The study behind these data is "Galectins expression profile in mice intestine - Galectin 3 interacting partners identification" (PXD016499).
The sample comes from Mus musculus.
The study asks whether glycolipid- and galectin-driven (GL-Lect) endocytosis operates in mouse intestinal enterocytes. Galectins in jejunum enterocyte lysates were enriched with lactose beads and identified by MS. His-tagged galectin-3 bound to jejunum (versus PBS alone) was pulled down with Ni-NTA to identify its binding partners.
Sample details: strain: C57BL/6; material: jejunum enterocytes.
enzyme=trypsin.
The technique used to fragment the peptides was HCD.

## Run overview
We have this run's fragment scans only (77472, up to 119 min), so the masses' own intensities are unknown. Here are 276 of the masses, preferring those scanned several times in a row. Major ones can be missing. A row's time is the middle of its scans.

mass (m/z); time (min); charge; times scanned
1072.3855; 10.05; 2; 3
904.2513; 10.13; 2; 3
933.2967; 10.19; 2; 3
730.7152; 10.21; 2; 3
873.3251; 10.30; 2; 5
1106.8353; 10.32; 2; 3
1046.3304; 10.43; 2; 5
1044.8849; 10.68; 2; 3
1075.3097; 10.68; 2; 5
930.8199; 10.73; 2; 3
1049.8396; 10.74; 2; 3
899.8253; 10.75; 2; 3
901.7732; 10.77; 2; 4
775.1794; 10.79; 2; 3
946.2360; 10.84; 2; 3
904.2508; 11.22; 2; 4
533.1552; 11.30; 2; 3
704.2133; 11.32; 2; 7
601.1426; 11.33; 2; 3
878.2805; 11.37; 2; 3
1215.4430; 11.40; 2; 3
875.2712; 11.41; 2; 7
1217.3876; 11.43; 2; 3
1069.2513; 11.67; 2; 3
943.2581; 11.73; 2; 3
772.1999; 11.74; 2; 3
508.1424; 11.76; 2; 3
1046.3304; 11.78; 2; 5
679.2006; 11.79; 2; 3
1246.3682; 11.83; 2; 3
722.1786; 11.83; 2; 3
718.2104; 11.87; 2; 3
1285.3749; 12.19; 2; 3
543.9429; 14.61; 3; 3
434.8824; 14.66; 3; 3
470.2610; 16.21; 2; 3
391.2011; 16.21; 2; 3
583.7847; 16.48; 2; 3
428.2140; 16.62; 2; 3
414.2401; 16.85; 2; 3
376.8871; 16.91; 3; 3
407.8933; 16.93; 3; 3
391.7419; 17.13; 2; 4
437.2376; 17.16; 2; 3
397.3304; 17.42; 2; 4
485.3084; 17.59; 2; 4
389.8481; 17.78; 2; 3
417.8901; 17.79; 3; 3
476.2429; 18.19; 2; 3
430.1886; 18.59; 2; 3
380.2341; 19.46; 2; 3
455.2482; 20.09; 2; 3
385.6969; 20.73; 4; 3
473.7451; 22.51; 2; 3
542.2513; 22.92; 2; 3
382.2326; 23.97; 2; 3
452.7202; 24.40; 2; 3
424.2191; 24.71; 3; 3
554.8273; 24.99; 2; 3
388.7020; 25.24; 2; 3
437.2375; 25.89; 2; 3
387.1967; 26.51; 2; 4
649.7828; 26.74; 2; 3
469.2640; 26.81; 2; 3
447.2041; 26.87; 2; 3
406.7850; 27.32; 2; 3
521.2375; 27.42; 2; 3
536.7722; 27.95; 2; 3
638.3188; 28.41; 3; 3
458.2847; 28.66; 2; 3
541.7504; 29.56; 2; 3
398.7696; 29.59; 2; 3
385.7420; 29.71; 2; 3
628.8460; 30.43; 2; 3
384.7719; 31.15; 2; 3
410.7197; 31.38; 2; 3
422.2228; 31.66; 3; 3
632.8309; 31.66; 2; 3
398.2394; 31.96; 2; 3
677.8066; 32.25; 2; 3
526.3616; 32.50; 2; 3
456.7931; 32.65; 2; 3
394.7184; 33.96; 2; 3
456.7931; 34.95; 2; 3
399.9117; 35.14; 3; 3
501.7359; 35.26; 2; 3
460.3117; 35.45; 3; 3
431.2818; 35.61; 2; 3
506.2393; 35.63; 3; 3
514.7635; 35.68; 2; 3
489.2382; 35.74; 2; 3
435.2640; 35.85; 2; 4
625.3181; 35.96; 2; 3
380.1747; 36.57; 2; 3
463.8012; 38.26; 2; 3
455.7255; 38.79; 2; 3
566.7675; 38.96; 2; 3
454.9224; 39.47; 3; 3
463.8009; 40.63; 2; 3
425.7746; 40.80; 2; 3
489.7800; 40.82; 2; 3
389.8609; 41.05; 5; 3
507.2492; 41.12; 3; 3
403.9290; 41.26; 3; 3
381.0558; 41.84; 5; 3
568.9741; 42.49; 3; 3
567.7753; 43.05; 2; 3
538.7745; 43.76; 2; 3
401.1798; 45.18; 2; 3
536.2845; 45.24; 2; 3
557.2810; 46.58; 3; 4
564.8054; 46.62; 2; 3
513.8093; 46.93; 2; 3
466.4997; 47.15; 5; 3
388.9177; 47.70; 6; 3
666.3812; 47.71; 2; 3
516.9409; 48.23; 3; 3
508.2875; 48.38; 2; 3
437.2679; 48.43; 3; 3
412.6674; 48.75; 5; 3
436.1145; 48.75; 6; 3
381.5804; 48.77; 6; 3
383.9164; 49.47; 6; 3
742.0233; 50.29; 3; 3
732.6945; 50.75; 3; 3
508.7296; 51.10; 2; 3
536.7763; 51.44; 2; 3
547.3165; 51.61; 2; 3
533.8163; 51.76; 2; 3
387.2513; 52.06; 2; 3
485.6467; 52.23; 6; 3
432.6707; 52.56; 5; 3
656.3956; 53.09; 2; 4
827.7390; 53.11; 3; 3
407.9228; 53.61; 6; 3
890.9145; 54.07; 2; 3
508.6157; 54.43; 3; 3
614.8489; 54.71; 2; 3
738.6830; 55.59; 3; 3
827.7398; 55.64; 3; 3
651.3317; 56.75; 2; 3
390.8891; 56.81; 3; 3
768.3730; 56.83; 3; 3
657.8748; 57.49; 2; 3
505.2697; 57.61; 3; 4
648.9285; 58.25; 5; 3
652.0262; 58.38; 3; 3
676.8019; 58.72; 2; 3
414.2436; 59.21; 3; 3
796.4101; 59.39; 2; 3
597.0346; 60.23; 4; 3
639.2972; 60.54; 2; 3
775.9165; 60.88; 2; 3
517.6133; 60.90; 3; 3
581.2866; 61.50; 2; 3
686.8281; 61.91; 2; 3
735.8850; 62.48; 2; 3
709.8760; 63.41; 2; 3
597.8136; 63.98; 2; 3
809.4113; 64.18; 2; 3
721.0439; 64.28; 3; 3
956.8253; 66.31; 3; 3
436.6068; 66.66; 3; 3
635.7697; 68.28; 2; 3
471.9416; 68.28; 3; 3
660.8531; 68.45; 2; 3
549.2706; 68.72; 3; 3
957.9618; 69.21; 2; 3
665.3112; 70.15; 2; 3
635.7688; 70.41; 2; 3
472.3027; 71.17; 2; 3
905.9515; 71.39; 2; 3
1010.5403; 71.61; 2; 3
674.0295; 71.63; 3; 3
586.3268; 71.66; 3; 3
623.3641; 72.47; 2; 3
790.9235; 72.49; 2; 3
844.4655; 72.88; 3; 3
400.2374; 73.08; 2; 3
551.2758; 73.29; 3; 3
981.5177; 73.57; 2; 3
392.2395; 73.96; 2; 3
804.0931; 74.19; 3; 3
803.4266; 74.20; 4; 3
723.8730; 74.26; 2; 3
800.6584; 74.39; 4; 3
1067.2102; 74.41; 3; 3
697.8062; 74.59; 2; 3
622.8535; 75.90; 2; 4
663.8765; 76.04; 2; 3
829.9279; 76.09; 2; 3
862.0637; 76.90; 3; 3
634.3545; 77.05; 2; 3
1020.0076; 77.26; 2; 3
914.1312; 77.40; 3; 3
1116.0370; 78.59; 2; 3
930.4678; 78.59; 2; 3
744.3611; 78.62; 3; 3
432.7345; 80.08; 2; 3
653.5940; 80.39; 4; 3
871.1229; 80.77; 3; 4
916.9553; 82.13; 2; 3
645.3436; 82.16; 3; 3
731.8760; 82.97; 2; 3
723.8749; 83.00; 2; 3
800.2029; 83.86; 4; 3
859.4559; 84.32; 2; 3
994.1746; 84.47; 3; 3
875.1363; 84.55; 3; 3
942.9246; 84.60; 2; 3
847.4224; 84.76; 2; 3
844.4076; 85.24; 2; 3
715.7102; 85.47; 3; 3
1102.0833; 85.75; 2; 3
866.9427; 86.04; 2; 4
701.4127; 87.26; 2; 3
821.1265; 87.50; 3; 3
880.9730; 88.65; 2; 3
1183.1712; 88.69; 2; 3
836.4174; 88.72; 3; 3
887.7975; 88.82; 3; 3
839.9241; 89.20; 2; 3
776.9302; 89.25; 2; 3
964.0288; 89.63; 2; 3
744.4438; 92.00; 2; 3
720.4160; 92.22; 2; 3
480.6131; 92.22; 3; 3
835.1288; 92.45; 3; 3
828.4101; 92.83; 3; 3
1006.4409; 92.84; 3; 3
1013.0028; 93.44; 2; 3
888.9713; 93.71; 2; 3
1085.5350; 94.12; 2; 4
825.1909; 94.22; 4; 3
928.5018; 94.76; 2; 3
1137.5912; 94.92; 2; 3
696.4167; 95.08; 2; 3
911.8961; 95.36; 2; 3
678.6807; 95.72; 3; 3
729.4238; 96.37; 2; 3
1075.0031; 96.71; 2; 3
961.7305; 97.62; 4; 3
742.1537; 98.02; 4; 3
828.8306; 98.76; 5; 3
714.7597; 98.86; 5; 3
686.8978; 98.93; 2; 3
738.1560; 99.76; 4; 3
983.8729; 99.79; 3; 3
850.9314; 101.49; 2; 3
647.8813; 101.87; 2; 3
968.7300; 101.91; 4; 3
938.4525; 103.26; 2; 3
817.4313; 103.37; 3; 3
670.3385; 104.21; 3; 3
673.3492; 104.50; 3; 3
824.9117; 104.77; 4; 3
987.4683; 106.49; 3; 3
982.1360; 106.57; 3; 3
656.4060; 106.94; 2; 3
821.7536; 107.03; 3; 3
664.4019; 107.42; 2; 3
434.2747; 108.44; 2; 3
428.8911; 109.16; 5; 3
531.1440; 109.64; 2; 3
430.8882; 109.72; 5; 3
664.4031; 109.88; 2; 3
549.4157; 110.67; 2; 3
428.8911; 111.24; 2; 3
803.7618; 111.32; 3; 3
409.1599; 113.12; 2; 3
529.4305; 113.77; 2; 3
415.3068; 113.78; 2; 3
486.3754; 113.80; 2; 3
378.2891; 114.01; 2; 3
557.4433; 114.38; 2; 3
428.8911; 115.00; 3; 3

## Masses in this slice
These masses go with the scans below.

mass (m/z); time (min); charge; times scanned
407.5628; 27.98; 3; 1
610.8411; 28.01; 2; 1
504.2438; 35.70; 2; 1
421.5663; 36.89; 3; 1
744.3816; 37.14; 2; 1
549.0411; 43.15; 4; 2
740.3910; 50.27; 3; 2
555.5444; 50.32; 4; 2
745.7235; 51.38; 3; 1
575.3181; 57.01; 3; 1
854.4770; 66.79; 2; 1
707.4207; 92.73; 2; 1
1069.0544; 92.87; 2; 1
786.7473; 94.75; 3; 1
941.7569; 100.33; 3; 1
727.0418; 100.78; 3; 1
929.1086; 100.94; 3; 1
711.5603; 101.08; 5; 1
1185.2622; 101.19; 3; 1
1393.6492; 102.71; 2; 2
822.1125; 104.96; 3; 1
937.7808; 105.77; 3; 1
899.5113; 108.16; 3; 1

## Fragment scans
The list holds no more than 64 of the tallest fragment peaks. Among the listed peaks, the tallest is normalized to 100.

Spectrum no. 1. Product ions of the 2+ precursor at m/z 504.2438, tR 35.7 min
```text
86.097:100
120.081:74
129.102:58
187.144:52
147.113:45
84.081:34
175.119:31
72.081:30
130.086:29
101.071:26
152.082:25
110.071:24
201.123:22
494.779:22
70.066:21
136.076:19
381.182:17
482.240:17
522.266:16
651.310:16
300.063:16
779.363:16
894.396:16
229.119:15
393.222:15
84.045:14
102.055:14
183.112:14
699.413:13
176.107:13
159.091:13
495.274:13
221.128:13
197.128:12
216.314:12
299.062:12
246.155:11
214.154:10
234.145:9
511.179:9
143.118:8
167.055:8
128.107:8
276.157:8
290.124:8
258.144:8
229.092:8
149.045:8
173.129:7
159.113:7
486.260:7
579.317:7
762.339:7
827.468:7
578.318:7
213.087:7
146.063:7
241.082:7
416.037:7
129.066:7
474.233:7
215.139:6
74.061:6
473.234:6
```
Fragment annotation: {"175.119": "y1", "246.155": "y2", "393.222": "y3", "522.266": "y4", "651.310": "y5", "779.363": "y6", "894.396": "y7", "229.119": "b2", "762.339": "b6", "381.182": "y6-H2O++", "201.123": "a2", "84.045": "imm E-H2O", "86.097": "imm L/I", "101.071": "imm Q", "102.055": "imm E", "120.081": "imm F"}
Proposed peptide: LDQEEFAR - 99%

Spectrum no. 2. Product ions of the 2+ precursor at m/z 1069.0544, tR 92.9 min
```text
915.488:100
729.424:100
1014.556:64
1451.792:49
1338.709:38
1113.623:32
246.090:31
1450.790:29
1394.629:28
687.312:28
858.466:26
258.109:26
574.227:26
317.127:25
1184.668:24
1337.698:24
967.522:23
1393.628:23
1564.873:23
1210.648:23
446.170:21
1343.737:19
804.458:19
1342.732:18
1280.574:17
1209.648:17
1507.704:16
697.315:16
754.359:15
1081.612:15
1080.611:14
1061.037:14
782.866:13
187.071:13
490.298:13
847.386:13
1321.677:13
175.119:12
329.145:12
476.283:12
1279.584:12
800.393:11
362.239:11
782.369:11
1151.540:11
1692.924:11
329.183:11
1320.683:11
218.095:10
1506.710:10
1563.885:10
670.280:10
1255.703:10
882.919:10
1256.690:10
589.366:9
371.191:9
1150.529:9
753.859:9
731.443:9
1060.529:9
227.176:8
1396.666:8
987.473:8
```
Fragment annotation: {"362.239": "y3", "490.298": "y4", "589.366": "y5", "804.458": "y7", "967.522": "y8", "1080.611": "y9", "1209.648": "y10", "1337.698": "y11", "1450.790": "y12", "1563.885": "y13", "246.090": "b2", "317.127": "b3", "446.170": "b4", "574.227": "b5", "687.312": "b6", "800.393": "b7", "1320.683": "y11-NH3", "670.280": "b6-NH3", "218.095": "a2", "1060.529": "precursor-NH3++", "329.145": "internal AEQ", "371.191": "internal EQI", "1061.037": "precursor-NH3++ 13C", "1081.612": "y9 13C", "1210.648": "y10 13C", "1321.677": "y11-NH3 13C", "1338.709": "y11 13C", "1451.792": "y12 13C"}
Proposed peptide: NMAEQIIQEIYSQVQSKK - 99%

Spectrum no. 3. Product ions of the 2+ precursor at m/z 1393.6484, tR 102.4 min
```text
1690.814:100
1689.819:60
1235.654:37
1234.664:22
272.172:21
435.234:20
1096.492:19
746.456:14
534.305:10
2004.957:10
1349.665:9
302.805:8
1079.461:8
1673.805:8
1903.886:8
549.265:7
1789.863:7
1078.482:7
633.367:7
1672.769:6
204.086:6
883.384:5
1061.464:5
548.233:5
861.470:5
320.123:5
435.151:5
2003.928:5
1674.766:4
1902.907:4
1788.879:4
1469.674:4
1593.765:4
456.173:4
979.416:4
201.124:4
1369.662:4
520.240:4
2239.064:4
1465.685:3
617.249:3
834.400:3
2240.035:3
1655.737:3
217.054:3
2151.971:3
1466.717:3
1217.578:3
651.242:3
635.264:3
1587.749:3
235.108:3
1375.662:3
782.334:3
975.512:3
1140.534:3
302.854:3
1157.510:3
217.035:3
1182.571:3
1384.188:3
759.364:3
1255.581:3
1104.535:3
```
Fragment annotation: {"272.172": "y2", "435.234": "y3", "534.305": "y4", "633.367": "y5", "746.456": "y6", "861.470": "y7", "975.512": "y8", "1235.654": "y10", "1465.685": "y12", "1593.765": "y13", "1690.814": "y14", "1789.863": "y15", "1903.886": "y16", "2004.957": "y17", "2239.064": "y19", "320.123": "b3", "435.151": "b4", "548.233": "b5", "635.264": "b6", "782.334": "b7", "883.384": "b8", "1096.492": "b10", "1672.769": "y14-H2O", "1673.805": "y14-NH3", "617.249": "b6-H2O", "979.416": "b9-H2O", "1078.482": "b10-H2O", "1079.461": "b10-NH3", "235.108": "a2", "520.240": "a5", "201.124": "internal LS", "456.173": "internal PQDD"}
Proposed peptide: DFGDLSFTNVPQDDPYNN[+0.9840]LVVYPR - 95%

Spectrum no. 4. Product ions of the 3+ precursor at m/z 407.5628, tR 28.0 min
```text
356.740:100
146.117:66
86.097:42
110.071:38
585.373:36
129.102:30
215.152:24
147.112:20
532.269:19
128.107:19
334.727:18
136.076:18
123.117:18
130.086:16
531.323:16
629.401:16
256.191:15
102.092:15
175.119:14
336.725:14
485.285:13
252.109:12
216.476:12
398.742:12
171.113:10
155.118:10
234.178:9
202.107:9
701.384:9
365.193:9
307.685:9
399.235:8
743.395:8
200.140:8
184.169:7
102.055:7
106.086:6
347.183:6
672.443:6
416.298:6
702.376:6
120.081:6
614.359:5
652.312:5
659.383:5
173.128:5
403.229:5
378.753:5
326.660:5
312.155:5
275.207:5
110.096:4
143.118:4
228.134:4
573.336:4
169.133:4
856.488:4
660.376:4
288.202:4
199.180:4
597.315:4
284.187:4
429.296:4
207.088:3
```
Fragment annotation: {"147.112": "y1", "614.359": "y5", "307.685": "y5++", "743.395": "y6", "856.488": "y7", "485.285": "y8++", "252.109": "b2", "365.193": "b3", "129.102": "y1-H2O", "130.086": "y1-NH3", "347.183": "b3-H2O", "86.097": "imm L/I", "102.055": "imm E", "110.071": "imm H"}
Proposed peptide: HNLIEVRPDK - 99%

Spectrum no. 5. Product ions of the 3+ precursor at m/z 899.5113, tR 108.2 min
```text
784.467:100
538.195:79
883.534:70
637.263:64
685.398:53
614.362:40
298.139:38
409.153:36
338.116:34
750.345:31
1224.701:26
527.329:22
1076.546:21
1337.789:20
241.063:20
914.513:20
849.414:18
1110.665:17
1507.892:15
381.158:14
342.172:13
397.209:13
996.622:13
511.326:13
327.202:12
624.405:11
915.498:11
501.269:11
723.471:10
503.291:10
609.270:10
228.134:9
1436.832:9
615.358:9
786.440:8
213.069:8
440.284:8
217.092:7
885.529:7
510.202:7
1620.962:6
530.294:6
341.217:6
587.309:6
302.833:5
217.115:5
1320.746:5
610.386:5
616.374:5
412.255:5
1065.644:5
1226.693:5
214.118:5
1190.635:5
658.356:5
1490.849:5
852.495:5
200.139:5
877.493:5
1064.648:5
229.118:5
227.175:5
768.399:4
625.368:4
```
Fragment annotation: {"527.329": "y5", "614.362": "y6", "685.398": "y7", "784.467": "y8", "883.534": "y9", "996.622": "y10", "1110.665": "y11", "1224.701": "y12", "1337.789": "y13", "1507.892": "y15", "1620.962": "y16", "241.063": "b2", "338.116": "b3", "409.153": "b4", "538.195": "b5", "637.263": "b6", "750.345": "b7", "849.414": "b8", "1076.546": "b10", "213.069": "a2", "381.158": "a4", "510.202": "a5", "609.270": "a6", "200.139": "internal NI-CO", "214.118": "internal VN", "227.175": "internal II", "228.134": "internal NI", "229.118": "internal EV", "298.139": "internal PAE", "327.202": "internal LVN", "341.217": "internal NII", "397.209": "internal PAEV", "412.255": "internal NIIA", "440.284": "internal LVNI"}
Proposed peptide: C[+39.9949]PPAEVLVNIIAVLNNLVVASPIAAR - 75%

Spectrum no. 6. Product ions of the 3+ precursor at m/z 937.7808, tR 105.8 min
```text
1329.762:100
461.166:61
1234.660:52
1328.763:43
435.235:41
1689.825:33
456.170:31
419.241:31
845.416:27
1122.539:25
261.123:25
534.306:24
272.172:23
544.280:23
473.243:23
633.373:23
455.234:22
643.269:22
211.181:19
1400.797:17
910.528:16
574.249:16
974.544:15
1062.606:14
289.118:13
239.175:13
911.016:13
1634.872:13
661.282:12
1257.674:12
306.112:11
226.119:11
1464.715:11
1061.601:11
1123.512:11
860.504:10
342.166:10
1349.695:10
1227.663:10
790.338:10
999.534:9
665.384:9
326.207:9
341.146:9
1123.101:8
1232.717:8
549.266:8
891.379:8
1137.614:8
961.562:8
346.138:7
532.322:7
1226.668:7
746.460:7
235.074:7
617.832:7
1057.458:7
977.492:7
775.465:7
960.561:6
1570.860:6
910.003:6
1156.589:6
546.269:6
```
Compared with scan 3, this peptide measures about 25.04 Da heavier. Shared peaks include that scan's y2, y3, y4, y5 and y6.
Fragment annotation: {"272.172": "y2", "435.235": "y3", "534.306": "y4", "633.373": "y5", "746.460": "y6", "860.504": "y7", "974.544": "y8", "1137.614": "y9", "1234.660": "y10", "617.832": "y10++", "1349.695": "y11", "1464.715": "y12", "1689.825": "y14", "845.416": "y14++", "289.118": "b2", "346.138": "b3", "461.166": "b4", "574.249": "b5", "661.282": "b6", "643.269": "b6-H2O", "790.338": "b7-H2O", "261.123": "a2", "226.119": "internal PQ", "341.146": "internal PQD", "456.170": "internal PQDD"}
Proposed peptide: [+26.0157]-DFGDLSFTNVPQDDPYNNLVVYPR - 90%

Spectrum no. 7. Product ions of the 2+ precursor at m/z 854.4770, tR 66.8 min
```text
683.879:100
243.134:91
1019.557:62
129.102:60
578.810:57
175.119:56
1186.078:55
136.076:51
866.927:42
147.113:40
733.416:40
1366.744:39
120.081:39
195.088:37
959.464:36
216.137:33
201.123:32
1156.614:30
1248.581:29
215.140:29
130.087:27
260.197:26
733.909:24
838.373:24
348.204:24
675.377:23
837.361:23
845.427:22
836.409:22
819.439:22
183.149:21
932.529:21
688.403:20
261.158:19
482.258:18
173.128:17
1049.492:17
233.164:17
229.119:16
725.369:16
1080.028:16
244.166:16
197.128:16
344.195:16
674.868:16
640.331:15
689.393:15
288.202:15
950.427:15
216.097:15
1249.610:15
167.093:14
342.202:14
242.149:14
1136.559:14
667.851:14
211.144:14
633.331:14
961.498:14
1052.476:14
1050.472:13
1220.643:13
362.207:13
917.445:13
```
Fragment annotation: {"147.113": "y1", "260.197": "y2", "688.403": "y6", "819.439": "y7", "932.529": "y8", "1019.557": "y9", "1156.614": "y10", "578.810": "y10++", "1366.744": "y12", "683.879": "y12++", "733.416": "y13++", "243.134": "b2", "342.202": "b3", "689.393": "b6", "129.102": "y1-H2O", "130.087": "y1-NH3", "674.868": "y12-H2O++", "215.140": "a2", "348.204": "internal PLH"}
Proposed peptide: IEVPLHSLMAQTQLK - 99%

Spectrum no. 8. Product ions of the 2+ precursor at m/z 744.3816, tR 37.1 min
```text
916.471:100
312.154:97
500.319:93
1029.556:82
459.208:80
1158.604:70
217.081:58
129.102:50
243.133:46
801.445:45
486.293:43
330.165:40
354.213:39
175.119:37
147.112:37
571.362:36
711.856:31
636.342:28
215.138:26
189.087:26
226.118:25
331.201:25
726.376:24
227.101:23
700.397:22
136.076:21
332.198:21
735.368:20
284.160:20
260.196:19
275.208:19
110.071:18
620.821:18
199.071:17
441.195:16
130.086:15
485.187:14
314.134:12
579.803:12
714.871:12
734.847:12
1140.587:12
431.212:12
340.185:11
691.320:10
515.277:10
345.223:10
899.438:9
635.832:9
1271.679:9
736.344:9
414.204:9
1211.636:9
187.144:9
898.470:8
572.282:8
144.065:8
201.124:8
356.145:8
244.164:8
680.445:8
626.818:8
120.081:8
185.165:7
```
Fragment annotation: {"147.112": "y1", "275.208": "y2", "500.319": "y4", "700.397": "y6", "801.445": "y7", "916.471": "y8", "1029.556": "y9", "515.277": "y9++", "1158.604": "y10", "579.803": "y10++", "1271.679": "y11", "636.342": "y11++", "217.081": "b2", "330.165": "b3", "459.208": "b4", "129.102": "y1-H2O", "130.086": "y1-NH3", "899.438": "y8-NH3", "1140.587": "y10-H2O", "199.071": "b2-H2O", "312.154": "b3-H2O", "441.195": "b4-H2O", "189.087": "a2", "431.212": "a4", "187.144": "internal TI-CO", "215.138": "internal TI", "226.118": "internal PQ", "243.133": "internal IE", "354.213": "internal PQK"}
Proposed peptide: DTIEIDTEAPQKK - 99%

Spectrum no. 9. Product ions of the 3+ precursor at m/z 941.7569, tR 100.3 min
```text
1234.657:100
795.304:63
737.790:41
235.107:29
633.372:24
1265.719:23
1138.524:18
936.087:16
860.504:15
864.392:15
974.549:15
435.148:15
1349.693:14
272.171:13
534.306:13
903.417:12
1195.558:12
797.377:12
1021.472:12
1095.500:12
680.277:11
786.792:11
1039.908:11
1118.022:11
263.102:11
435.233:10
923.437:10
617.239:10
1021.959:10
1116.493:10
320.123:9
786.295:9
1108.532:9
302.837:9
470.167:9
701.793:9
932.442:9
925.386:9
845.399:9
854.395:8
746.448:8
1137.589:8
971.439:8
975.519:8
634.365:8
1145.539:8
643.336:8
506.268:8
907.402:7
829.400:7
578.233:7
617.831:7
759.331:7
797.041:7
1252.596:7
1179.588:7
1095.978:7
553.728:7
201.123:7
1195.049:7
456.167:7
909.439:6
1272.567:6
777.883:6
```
Against scan 6, the neutral mass is about 11.93 Da heavier. Recurring here: scan 6's y5, y6, y7, y8, y9, y10, y10++ and y11.
Fragment annotation: {"272.171": "y2", "435.233": "y3", "534.306": "y4", "633.372": "y5", "746.448": "y6", "860.504": "y7", "974.549": "y8", "1137.589": "y9", "1234.657": "y10", "617.831": "y10++", "1349.693": "y11", "864.392": "y14++", "1021.472": "y17++", "1138.524": "y19++", "1195.049": "y20++", "1252.596": "y21++", "854.395": "y22+++", "903.417": "y23+++", "263.102": "b2", "320.123": "b3", "435.148": "b4", "1272.567": "y22-NH3++", "235.107": "a2", "936.087": "precursor-NH3+++", "201.123": "internal LS", "1195.558": "y20++ 13C"}
Proposed peptide: DFGDLSFTNVPQDDPYNNLVVYPR with a calcium ion in place of two protons (+37.947 Da); the site is not settled - 90%

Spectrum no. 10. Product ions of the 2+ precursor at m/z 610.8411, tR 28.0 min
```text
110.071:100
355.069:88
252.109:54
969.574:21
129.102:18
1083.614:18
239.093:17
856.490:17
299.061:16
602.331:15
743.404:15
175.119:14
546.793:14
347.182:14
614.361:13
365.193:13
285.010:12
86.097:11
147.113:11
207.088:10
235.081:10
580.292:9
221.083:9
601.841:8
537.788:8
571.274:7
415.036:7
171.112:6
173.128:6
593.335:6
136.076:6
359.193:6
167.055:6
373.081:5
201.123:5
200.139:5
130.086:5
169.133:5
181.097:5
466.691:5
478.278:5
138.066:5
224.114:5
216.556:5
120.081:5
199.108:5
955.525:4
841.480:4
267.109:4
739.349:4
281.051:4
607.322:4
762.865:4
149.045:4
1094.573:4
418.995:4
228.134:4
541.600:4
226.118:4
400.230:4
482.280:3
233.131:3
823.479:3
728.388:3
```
The same neutral mass as scan 4, in a different charge state and at about the same time. The peaks in common include scan 4's b2, b3, y1, y5, y6 and y7.
Fragment annotation: {"147.113": "y1", "359.193": "y3", "614.361": "y5", "743.404": "y6", "856.490": "y7", "969.574": "y8", "1083.614": "y9", "252.109": "b2", "365.193": "b3", "478.278": "b4", "607.322": "b5", "537.788": "b9++", "129.102": "y1-H2O", "130.086": "y1-NH3", "235.081": "b2-NH3", "347.182": "b3-H2O", "224.114": "a2", "601.841": "precursor-H2O++", "602.331": "precursor-NH3++", "200.139": "internal NL-CO", "228.134": "internal NL", "86.097": "imm L/I", "110.071": "imm H"}
Proposed peptide: HNLIEVRPDK - 99%

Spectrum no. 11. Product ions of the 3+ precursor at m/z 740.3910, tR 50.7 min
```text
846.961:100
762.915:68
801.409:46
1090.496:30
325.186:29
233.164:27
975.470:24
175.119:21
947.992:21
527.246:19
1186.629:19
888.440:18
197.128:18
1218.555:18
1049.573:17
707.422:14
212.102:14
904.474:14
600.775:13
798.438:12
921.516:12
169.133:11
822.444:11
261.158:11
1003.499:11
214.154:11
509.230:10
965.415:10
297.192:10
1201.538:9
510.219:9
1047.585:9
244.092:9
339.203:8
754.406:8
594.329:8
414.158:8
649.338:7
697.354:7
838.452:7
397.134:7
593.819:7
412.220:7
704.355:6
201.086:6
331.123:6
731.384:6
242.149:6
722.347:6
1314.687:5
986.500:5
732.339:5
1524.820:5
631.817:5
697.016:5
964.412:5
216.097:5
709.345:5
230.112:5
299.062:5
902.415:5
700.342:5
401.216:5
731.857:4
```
Fragment annotation: {"175.119": "y1", "594.329": "y4", "707.422": "y5", "822.444": "y6", "921.516": "y7", "1049.573": "y8", "1186.629": "y9", "593.819": "y9++", "1314.687": "y10", "1524.820": "y12", "762.915": "y12++", "798.438": "y13++", "846.961": "y14++", "904.474": "y15++", "947.992": "y16++", "197.128": "b2", "325.186": "b3", "412.220": "b4", "527.246": "b5", "649.338": "y10-NH3++", "754.406": "y12-NH3++", "838.452": "y14-NH3++", "1003.499": "y17-NH3++", "509.230": "b5-H2O", "510.219": "b5-NH3", "888.440": "b9-NH3", "169.133": "a2", "297.192": "a3", "214.154": "internal LQ-CO", "216.097": "internal QS", "242.149": "internal LQ", "331.123": "internal QSD", "339.203": "internal PLQ"}
Proposed peptide: [+26.0157]-LGQSDPAPLQHQVDIYQKR - 85%

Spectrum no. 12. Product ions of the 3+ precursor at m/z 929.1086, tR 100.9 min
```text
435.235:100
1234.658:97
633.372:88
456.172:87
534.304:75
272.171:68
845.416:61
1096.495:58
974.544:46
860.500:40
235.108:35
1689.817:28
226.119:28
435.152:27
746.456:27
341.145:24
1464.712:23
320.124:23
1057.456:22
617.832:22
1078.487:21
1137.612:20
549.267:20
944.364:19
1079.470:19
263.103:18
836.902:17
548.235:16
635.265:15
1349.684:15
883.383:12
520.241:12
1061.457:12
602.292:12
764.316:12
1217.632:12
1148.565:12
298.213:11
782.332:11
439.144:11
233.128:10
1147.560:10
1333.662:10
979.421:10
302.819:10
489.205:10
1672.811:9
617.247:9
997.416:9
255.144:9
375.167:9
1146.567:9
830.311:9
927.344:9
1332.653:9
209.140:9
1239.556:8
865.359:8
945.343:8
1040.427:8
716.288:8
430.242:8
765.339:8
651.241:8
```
Compared with scan 3, the neutral mass is about 0.98 Da lighter. Recurring here: that scan's b7, b8, b10, y2, y3, y4, y5 and y6. Shifted by that mass: that scan's y7 to 860.500, y8 to 974.544, y10 to 1234.658, y12 to 1464.712, y14 to 1689.817.
Fragment annotation: {"272.171": "y2", "435.235": "y3", "534.304": "y4", "633.372": "y5", "746.456": "y6", "860.500": "y7", "974.544": "y8", "1137.612": "y9", "1234.658": "y10", "617.832": "y10++", "1349.684": "y11", "1464.712": "y12", "1689.817": "y14", "845.416": "y14++", "263.103": "b2", "320.124": "b3", "435.152": "b4", "548.235": "b5", "635.265": "b6", "782.332": "b7", "883.383": "b8", "1096.495": "b10", "255.144": "y2-NH3", "1217.632": "y10-NH3", "1332.653": "y11-NH3", "836.902": "y14-NH3++", "979.421": "b9-H2O", "1078.487": "b10-H2O", "1079.470": "b10-NH3", "235.108": "a2", "520.241": "a5", "226.119": "internal PQ", "341.145": "internal PQD", "375.167": "internal PYN", "456.172": "internal PQDD", "489.205": "internal PYNN", "602.292": "internal PYNNL", "716.288": "internal PQDDPY", "1333.662": "y11-NH3 13C"}
Proposed peptide: DFGDLSFTNVPQDDPYNNLVVYPR - 99%

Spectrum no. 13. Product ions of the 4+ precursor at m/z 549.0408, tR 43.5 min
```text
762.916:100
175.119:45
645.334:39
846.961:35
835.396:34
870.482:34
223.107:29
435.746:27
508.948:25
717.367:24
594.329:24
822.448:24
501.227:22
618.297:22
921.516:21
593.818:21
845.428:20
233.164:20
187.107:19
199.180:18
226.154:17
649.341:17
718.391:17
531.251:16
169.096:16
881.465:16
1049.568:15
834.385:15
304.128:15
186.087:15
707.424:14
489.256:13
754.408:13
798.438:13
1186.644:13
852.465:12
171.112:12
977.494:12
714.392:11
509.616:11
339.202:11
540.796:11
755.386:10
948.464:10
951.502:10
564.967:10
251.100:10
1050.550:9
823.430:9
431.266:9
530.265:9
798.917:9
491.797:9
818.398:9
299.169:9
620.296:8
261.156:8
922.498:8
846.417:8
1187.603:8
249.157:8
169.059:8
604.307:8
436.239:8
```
Against scan 11, the neutral mass is about 26.02 Da lighter. The peaks in common include scan 11's y6, y7, y8, y9, y9++, y12++, y13++ and y14++. Moved by the same mass: that scan's b2 to 171.112, b3 to 299.169, b5 to 501.227.
Fragment annotation: {"175.119": "y1", "431.266": "y3", "594.329": "y4", "707.424": "y5", "822.448": "y6", "921.516": "y7", "1049.568": "y8", "1186.644": "y9", "593.818": "y9++", "714.392": "y11++", "762.916": "y12++", "508.948": "y12+++", "798.438": "y13++", "846.961": "y14++", "564.967": "y14+++", "171.112": "b2", "299.169": "b3", "501.227": "b5", "649.341": "y10-NH3++", "754.408": "y12-NH3++", "169.096": "internal PA", "186.087": "internal GQ", "339.202": "internal PLQ"}
Proposed peptide: LGQSDPAPLQHQVDIYQKR - 99%

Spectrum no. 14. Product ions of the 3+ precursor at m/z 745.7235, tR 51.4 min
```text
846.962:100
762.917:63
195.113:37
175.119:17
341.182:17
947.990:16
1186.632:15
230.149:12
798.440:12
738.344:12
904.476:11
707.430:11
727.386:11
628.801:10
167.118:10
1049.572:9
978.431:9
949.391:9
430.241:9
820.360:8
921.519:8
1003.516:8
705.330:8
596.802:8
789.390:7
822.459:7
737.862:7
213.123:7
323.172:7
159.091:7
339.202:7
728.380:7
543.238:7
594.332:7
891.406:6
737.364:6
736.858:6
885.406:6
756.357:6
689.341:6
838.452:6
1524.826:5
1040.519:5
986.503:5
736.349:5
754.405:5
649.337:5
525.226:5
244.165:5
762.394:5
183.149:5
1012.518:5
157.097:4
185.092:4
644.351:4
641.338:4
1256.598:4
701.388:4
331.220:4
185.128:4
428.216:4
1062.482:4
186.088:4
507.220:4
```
Relative to scan 13, the neutral mass is about 42.01 Da heavier. Recurring here: that scan's y1, y4, y7, y8, y9, y12++, y13++ and y14++. Moved by the same mass: that scan's b2 to 213.123, b3 to 341.182, b5 to 543.238.
Fragment annotation: {"175.119": "y1", "594.332": "y4", "921.519": "y7", "1049.572": "y8", "1186.632": "y9", "1524.826": "y12", "762.917": "y12++", "798.440": "y13++", "846.962": "y14++", "904.476": "y15++", "947.990": "y16++", "213.123": "b2", "341.182": "b3", "428.216": "b4", "543.238": "b5", "649.337": "y10-NH3++", "754.405": "y12-NH3++", "838.452": "y14-NH3++", "1003.516": "y17-NH3++", "195.113": "b2-H2O", "323.172": "b3-H2O", "525.226": "b5-H2O", "756.357": "b14-NH3++", "185.128": "a2", "186.088": "internal GQ", "339.202": "internal PLQ", "644.351": "internal PAPLQH"}
Proposed peptide: [+42.0106]-LGQSDPAPLQHQVDIYQKR - 80%

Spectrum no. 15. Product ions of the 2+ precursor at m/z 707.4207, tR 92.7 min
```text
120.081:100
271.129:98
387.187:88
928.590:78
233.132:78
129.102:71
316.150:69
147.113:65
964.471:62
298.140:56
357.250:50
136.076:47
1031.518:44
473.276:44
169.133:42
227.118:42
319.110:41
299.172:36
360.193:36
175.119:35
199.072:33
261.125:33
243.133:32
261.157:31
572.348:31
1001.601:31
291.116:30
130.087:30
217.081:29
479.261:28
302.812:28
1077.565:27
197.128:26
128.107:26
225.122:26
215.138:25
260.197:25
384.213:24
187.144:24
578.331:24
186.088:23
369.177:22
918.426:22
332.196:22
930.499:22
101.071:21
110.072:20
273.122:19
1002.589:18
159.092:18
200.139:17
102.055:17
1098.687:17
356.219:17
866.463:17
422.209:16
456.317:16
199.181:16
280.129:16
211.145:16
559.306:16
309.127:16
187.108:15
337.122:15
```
Fragment annotation: {"147.113": "y1", "260.197": "y2", "357.250": "y3", "456.317": "y4", "928.590": "y8", "1098.687": "y10", "217.081": "b2", "316.150": "b3", "387.187": "b4", "129.102": "y1-H2O", "130.087": "y1-NH3", "199.072": "b2-H2O", "298.140": "b3-H2O", "369.177": "b4-H2O", "102.055": "a1", "360.193": "internal VPY", "473.276": "internal PYVI", "572.348": "internal PYVIV", "136.076": "imm Y"}
Proposed peptide: [+42.0106]-SSVAVPYVIVPLK - 85%

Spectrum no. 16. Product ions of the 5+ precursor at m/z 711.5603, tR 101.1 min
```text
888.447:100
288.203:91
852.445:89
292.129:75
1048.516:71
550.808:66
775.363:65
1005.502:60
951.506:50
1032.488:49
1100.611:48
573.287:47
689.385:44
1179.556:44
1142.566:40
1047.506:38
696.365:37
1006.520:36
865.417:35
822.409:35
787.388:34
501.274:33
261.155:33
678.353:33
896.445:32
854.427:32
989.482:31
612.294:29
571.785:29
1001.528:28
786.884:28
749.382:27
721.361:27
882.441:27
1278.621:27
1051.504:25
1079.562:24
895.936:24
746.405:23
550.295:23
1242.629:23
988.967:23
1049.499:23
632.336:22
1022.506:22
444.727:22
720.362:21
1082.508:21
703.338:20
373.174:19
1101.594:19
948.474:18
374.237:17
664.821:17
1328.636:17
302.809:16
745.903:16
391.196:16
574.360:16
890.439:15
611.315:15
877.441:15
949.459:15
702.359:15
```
Fragment annotation: {"288.203": "y2", "550.295": "y4", "678.353": "y6", "749.382": "y7", "877.441": "y8", "948.474": "y9", "1005.502": "y10", "1142.566": "y11", "571.785": "y11++", "1328.636": "y12", "664.821": "y12++", "721.361": "y13++", "786.884": "y14++", "822.409": "y15++", "895.936": "y16++", "988.967": "y18++", "1032.488": "y19++", "720.362": "b6", "1001.528": "b9", "501.274": "b9++", "1100.611": "b10", "550.808": "b10++", "632.336": "b11++", "696.365": "b12++", "745.903": "b13++", "882.441": "b16++", "702.359": "b6-H2O", "703.338": "b6-NH3", "1048.516": "b19-NH3++", "292.129": "internal YQ", "391.196": "internal VYQ", "746.405": "b13++ 13C", "787.388": "y14++ 13C"}
Proposed peptide: DKHPELPLAVYQVSGEFAMLWHGAQAGAFDLR - 98%
Apparently also in the isolation window: APEVSQYIYQVYDSILKN, charge 3, m/z 710.70; its peaks: y2 261.155, y3 374.237, b6 612.294, y7 852.445, y8 951.506, b9 1051.504, y9 1079.562, b10 1179.556, y10 1242.629, b11 1278.621

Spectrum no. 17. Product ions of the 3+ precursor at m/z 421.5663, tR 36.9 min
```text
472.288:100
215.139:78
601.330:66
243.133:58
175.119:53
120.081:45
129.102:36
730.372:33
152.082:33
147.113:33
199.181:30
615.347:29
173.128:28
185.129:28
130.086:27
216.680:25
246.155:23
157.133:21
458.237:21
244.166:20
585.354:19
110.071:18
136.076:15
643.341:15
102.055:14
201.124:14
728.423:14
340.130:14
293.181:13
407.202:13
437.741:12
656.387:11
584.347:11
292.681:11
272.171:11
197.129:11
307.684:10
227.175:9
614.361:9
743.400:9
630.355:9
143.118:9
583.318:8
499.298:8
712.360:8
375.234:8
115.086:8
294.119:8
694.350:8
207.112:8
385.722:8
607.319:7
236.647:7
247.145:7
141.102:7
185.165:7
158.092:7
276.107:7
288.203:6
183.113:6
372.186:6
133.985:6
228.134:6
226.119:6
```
Fragment annotation: {"147.113": "y1", "614.361": "y5", "307.684": "y5++", "743.400": "y6", "294.119": "b2", "407.202": "b3", "129.102": "y1-H2O", "130.086": "y1-NH3", "276.107": "b2-H2O", "152.082": "a1", "102.055": "imm E", "110.071": "imm H"}
Proposed peptide: [+42.0106]-HNLIEVRPDK - 40%

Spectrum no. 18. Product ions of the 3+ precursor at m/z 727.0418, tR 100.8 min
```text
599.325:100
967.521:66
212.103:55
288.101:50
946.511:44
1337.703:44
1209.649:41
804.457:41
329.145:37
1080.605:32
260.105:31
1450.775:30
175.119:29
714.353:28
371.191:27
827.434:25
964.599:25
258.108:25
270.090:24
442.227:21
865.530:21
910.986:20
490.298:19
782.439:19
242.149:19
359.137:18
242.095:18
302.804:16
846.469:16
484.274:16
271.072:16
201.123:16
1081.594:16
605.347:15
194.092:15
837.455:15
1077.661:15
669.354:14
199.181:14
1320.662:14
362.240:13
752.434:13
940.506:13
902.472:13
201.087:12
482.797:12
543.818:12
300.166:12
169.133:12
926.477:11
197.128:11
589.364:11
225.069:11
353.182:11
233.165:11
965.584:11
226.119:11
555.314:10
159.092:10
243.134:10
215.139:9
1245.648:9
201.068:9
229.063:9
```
Fragment annotation: {"362.240": "y3", "490.298": "y4", "589.364": "y5", "804.457": "y7", "967.521": "y8", "1080.605": "y9", "1209.649": "y10", "1337.703": "y11", "669.354": "y11++", "1450.775": "y12", "782.439": "y13++", "846.469": "y14++", "910.986": "y15++", "946.511": "y16++", "288.101": "b2", "359.137": "b3", "1320.662": "y11-NH3", "837.455": "y14-H2O++", "902.472": "y15-NH3++", "270.090": "b2-H2O", "271.072": "b2-NH3", "260.105": "a2", "201.087": "internal AE", "215.139": "internal EI-CO", "242.149": "internal QI", "243.134": "internal EI", "258.108": "internal EQ", "329.145": "internal AEQ", "353.182": "internal EQI-H2O", "371.191": "internal EQI", "442.227": "internal AEQI", "484.274": "internal EQII"}
Proposed peptide: [+42.0106]-NMAEQIIQEIYSQVQSKK - 45%

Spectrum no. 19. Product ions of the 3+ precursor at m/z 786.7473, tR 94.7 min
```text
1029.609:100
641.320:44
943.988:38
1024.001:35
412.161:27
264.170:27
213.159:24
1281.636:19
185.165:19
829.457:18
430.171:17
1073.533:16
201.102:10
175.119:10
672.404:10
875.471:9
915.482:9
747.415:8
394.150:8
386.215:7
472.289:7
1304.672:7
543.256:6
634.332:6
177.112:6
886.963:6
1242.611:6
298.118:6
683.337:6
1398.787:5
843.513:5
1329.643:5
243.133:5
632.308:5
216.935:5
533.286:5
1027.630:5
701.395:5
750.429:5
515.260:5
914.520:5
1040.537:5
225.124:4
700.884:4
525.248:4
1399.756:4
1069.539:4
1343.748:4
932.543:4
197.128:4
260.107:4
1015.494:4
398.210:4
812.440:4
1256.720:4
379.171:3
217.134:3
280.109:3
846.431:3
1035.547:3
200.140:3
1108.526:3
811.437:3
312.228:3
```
Fragment annotation: {"175.119": "y1", "1343.748": "y11", "700.884": "y12++", "750.429": "y13++", "829.457": "y15++", "886.963": "y16++", "915.482": "y17++", "943.988": "y18++", "1024.001": "y19++", "1073.533": "y20++", "213.159": "b2", "312.228": "b3", "1015.494": "b11", "185.165": "a2"}
Proposed peptide: VLVC[+57.0215]GGDGTVGWVLAALEETRR - 90%

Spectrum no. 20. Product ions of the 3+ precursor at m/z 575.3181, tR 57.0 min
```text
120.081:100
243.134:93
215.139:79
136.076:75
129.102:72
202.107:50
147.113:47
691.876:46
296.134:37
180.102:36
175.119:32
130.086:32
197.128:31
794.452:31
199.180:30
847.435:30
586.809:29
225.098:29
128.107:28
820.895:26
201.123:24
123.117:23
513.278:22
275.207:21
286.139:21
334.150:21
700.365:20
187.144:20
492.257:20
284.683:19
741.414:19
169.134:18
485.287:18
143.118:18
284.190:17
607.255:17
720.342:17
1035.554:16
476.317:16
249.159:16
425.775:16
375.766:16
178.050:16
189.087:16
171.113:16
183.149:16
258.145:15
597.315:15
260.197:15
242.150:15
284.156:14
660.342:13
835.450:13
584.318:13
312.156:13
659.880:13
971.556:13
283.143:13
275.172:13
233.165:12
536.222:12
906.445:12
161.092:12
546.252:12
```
Against scan 7, this peptide measures about 15.99 Da heavier. Shared peaks include that scan's b2, y1 and y2. Shifted by that mass, divided by the ion's charge: scan 7's y9 to 1035.554, y10++ to 586.809, y12++ to 691.876, y13++ to 741.414.
Fragment annotation: {"147.113": "y1", "260.197": "y2", "1035.554": "y9", "586.809": "y10++", "691.876": "y12++", "741.414": "y13++", "243.134": "b2", "129.102": "y1-H2O", "130.086": "y1-NH3", "971.556": "y9-CH4SO", "659.880": "y12-CH4SO++", "660.342": "b12-NH3++", "215.139": "a2"}
Proposed peptide: IEVPLHSLM[+15.9949]AQTQLK - 99%

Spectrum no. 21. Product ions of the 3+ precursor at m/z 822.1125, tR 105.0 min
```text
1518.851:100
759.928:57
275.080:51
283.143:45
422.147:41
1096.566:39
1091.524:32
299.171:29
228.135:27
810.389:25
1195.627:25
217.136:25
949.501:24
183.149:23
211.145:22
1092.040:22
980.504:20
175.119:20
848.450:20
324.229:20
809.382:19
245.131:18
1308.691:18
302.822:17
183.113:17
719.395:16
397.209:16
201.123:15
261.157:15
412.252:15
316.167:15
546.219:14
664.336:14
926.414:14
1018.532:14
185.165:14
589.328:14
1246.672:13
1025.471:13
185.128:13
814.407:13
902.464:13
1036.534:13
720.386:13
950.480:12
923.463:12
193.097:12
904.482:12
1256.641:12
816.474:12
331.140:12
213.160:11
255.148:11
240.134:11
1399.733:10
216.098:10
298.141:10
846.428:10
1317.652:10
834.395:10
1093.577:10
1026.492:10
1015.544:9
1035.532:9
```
Fragment annotation: {"719.395": "y6", "848.450": "y7", "949.501": "y8", "1096.566": "y9", "1195.627": "y10", "1308.691": "y11", "1518.851": "y13", "759.928": "y13++", "816.474": "y14++", "275.080": "b2", "422.147": "b3", "1026.492": "b9-NH3", "299.171": "internal NLA", "324.229": "internal IPI", "412.252": "internal LNLA"}
Proposed peptide: NC[+57.0215]FLNLAIPIIVFTETSEVRK - 99%

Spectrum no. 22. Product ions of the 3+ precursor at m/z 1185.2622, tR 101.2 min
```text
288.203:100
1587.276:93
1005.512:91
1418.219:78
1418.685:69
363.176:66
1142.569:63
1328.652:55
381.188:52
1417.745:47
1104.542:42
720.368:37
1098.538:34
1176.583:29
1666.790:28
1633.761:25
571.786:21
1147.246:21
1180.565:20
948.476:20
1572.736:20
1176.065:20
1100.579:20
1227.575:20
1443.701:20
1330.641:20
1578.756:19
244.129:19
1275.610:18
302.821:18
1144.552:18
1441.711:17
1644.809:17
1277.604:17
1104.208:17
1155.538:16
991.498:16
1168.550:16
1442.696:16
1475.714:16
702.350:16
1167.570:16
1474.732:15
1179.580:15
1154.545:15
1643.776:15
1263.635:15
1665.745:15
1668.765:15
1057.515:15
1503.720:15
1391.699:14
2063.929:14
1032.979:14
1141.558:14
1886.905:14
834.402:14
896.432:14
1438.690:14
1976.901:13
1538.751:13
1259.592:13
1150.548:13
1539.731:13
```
Same neutral mass as scan 16, at another charge and at about the same time. Shared peaks include that scan's b6, y2, y9, y10, y11, y11++ and y12.
Fragment annotation: {"288.203": "y2", "948.476": "y9", "1005.512": "y10", "1142.569": "y11", "571.786": "y11++", "1328.652": "y12", "1441.711": "y13", "1572.736": "y14", "1643.776": "y15", "1976.901": "y18", "2063.929": "y19", "1227.575": "y22++", "1538.751": "y28++", "1587.276": "y29++", "1104.208": "y30+++", "244.129": "b2", "381.188": "b3", "720.368": "b6", "1391.699": "b12", "991.498": "b18++", "1438.690": "b26++", "1633.761": "b30++", "1578.756": "y29-NH3++", "363.176": "b3-H2O", "702.350": "b6-H2O", "1104.542": "b20-H2O++", "1330.641": "b24-NH3++", "1179.580": "precursor-NH3+++"}
Proposed peptide: DKHPELPLAVYQVSGEFAMLWHGAQAGAFDLR - 90%

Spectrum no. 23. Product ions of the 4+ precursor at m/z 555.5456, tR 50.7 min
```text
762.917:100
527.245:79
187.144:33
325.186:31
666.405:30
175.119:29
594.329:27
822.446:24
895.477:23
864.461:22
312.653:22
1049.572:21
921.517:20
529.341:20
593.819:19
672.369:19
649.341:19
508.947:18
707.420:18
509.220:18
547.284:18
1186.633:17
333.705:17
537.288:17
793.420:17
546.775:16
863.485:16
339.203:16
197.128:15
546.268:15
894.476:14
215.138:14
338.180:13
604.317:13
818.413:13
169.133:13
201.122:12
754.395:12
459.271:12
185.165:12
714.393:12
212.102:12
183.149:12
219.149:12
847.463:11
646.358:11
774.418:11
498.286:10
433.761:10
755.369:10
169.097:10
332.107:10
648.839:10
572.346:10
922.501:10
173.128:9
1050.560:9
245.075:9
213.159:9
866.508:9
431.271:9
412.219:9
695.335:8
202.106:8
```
The same neutral mass as scan 11, in a different charge state and at about the same time. The peaks in common include scan 11's y4, y5, y6, y7, y8, y9, y9++ and y12++.
Fragment annotation: {"175.119": "y1", "431.271": "y3", "594.329": "y4", "707.420": "y5", "822.446": "y6", "921.517": "y7", "1049.572": "y8", "1186.633": "y9", "593.819": "y9++", "714.393": "y11++", "762.917": "y12++", "508.947": "y12+++", "197.128": "b2", "325.186": "b3", "412.219": "b4", "527.245": "b5", "695.335": "b7", "648.839": "y10-H2O++", "649.341": "y10-NH3++", "895.477": "y15-H2O++", "169.133": "a2", "169.097": "internal PA", "339.203": "internal PLQ", "604.317": "internal PLQHQ"}
Proposed peptide: [+26.0157]-LGQSDPAPLQHQVDIYQKR - 90%

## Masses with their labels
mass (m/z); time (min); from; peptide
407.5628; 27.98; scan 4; HNLIEVRPDK
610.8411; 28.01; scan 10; HNLIEVRPDK
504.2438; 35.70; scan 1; LDQEEFAR
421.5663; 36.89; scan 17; [+42.0106]-HNLIEVRPDK (only a guess)
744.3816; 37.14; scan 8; DTIEIDTEAPQKK
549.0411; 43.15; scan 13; LGQSDPAPLQHQVDIYQKR
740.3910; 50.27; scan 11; [+26.0157]-LGQSDPAPLQHQVDIYQKR
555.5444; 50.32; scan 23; [+26.0157]-LGQSDPAPLQHQVDIYQKR
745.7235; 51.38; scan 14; [+42.0106]-LGQSDPAPLQHQVDIYQKR (uncertain)
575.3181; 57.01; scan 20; IEVPLHSLM[+15.9949]AQTQLK
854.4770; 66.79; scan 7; IEVPLHSLMAQTQLK
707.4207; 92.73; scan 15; [+42.0106]-SSVAVPYVIVPLK
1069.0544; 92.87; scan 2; NMAEQIIQEIYSQVQSKK
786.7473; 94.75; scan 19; VLVC[+57.0215]GGDGTVGWVLAALEETRR
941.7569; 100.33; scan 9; DFGDLSFTNVPQDDPYNNLVVYPR and a calcium ion in place of two protons (+37.947 Da), position not fixed by the fragments
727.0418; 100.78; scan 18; [+42.0106]-NMAEQIIQEIYSQVQSKK (only a guess)
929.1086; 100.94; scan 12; DFGDLSFTNVPQDDPYNNLVVYPR
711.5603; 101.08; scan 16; DKHPELPLAVYQVSGEFAMLWHGAQAGAFDLR
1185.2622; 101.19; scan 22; DKHPELPLAVYQVSGEFAMLWHGAQAGAFDLR
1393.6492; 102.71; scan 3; DFGDLSFTNVPQDDPYNN[+0.9840]LVVYPR
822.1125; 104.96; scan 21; NC[+57.0215]FLNLAIPIIVFTETSEVRK
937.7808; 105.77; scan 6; [+26.0157]-DFGDLSFTNVPQDDPYNNLVVYPR
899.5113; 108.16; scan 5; C[+39.9949]PPAEVLVNIIAVLNNLVVASPIAAR (uncertain)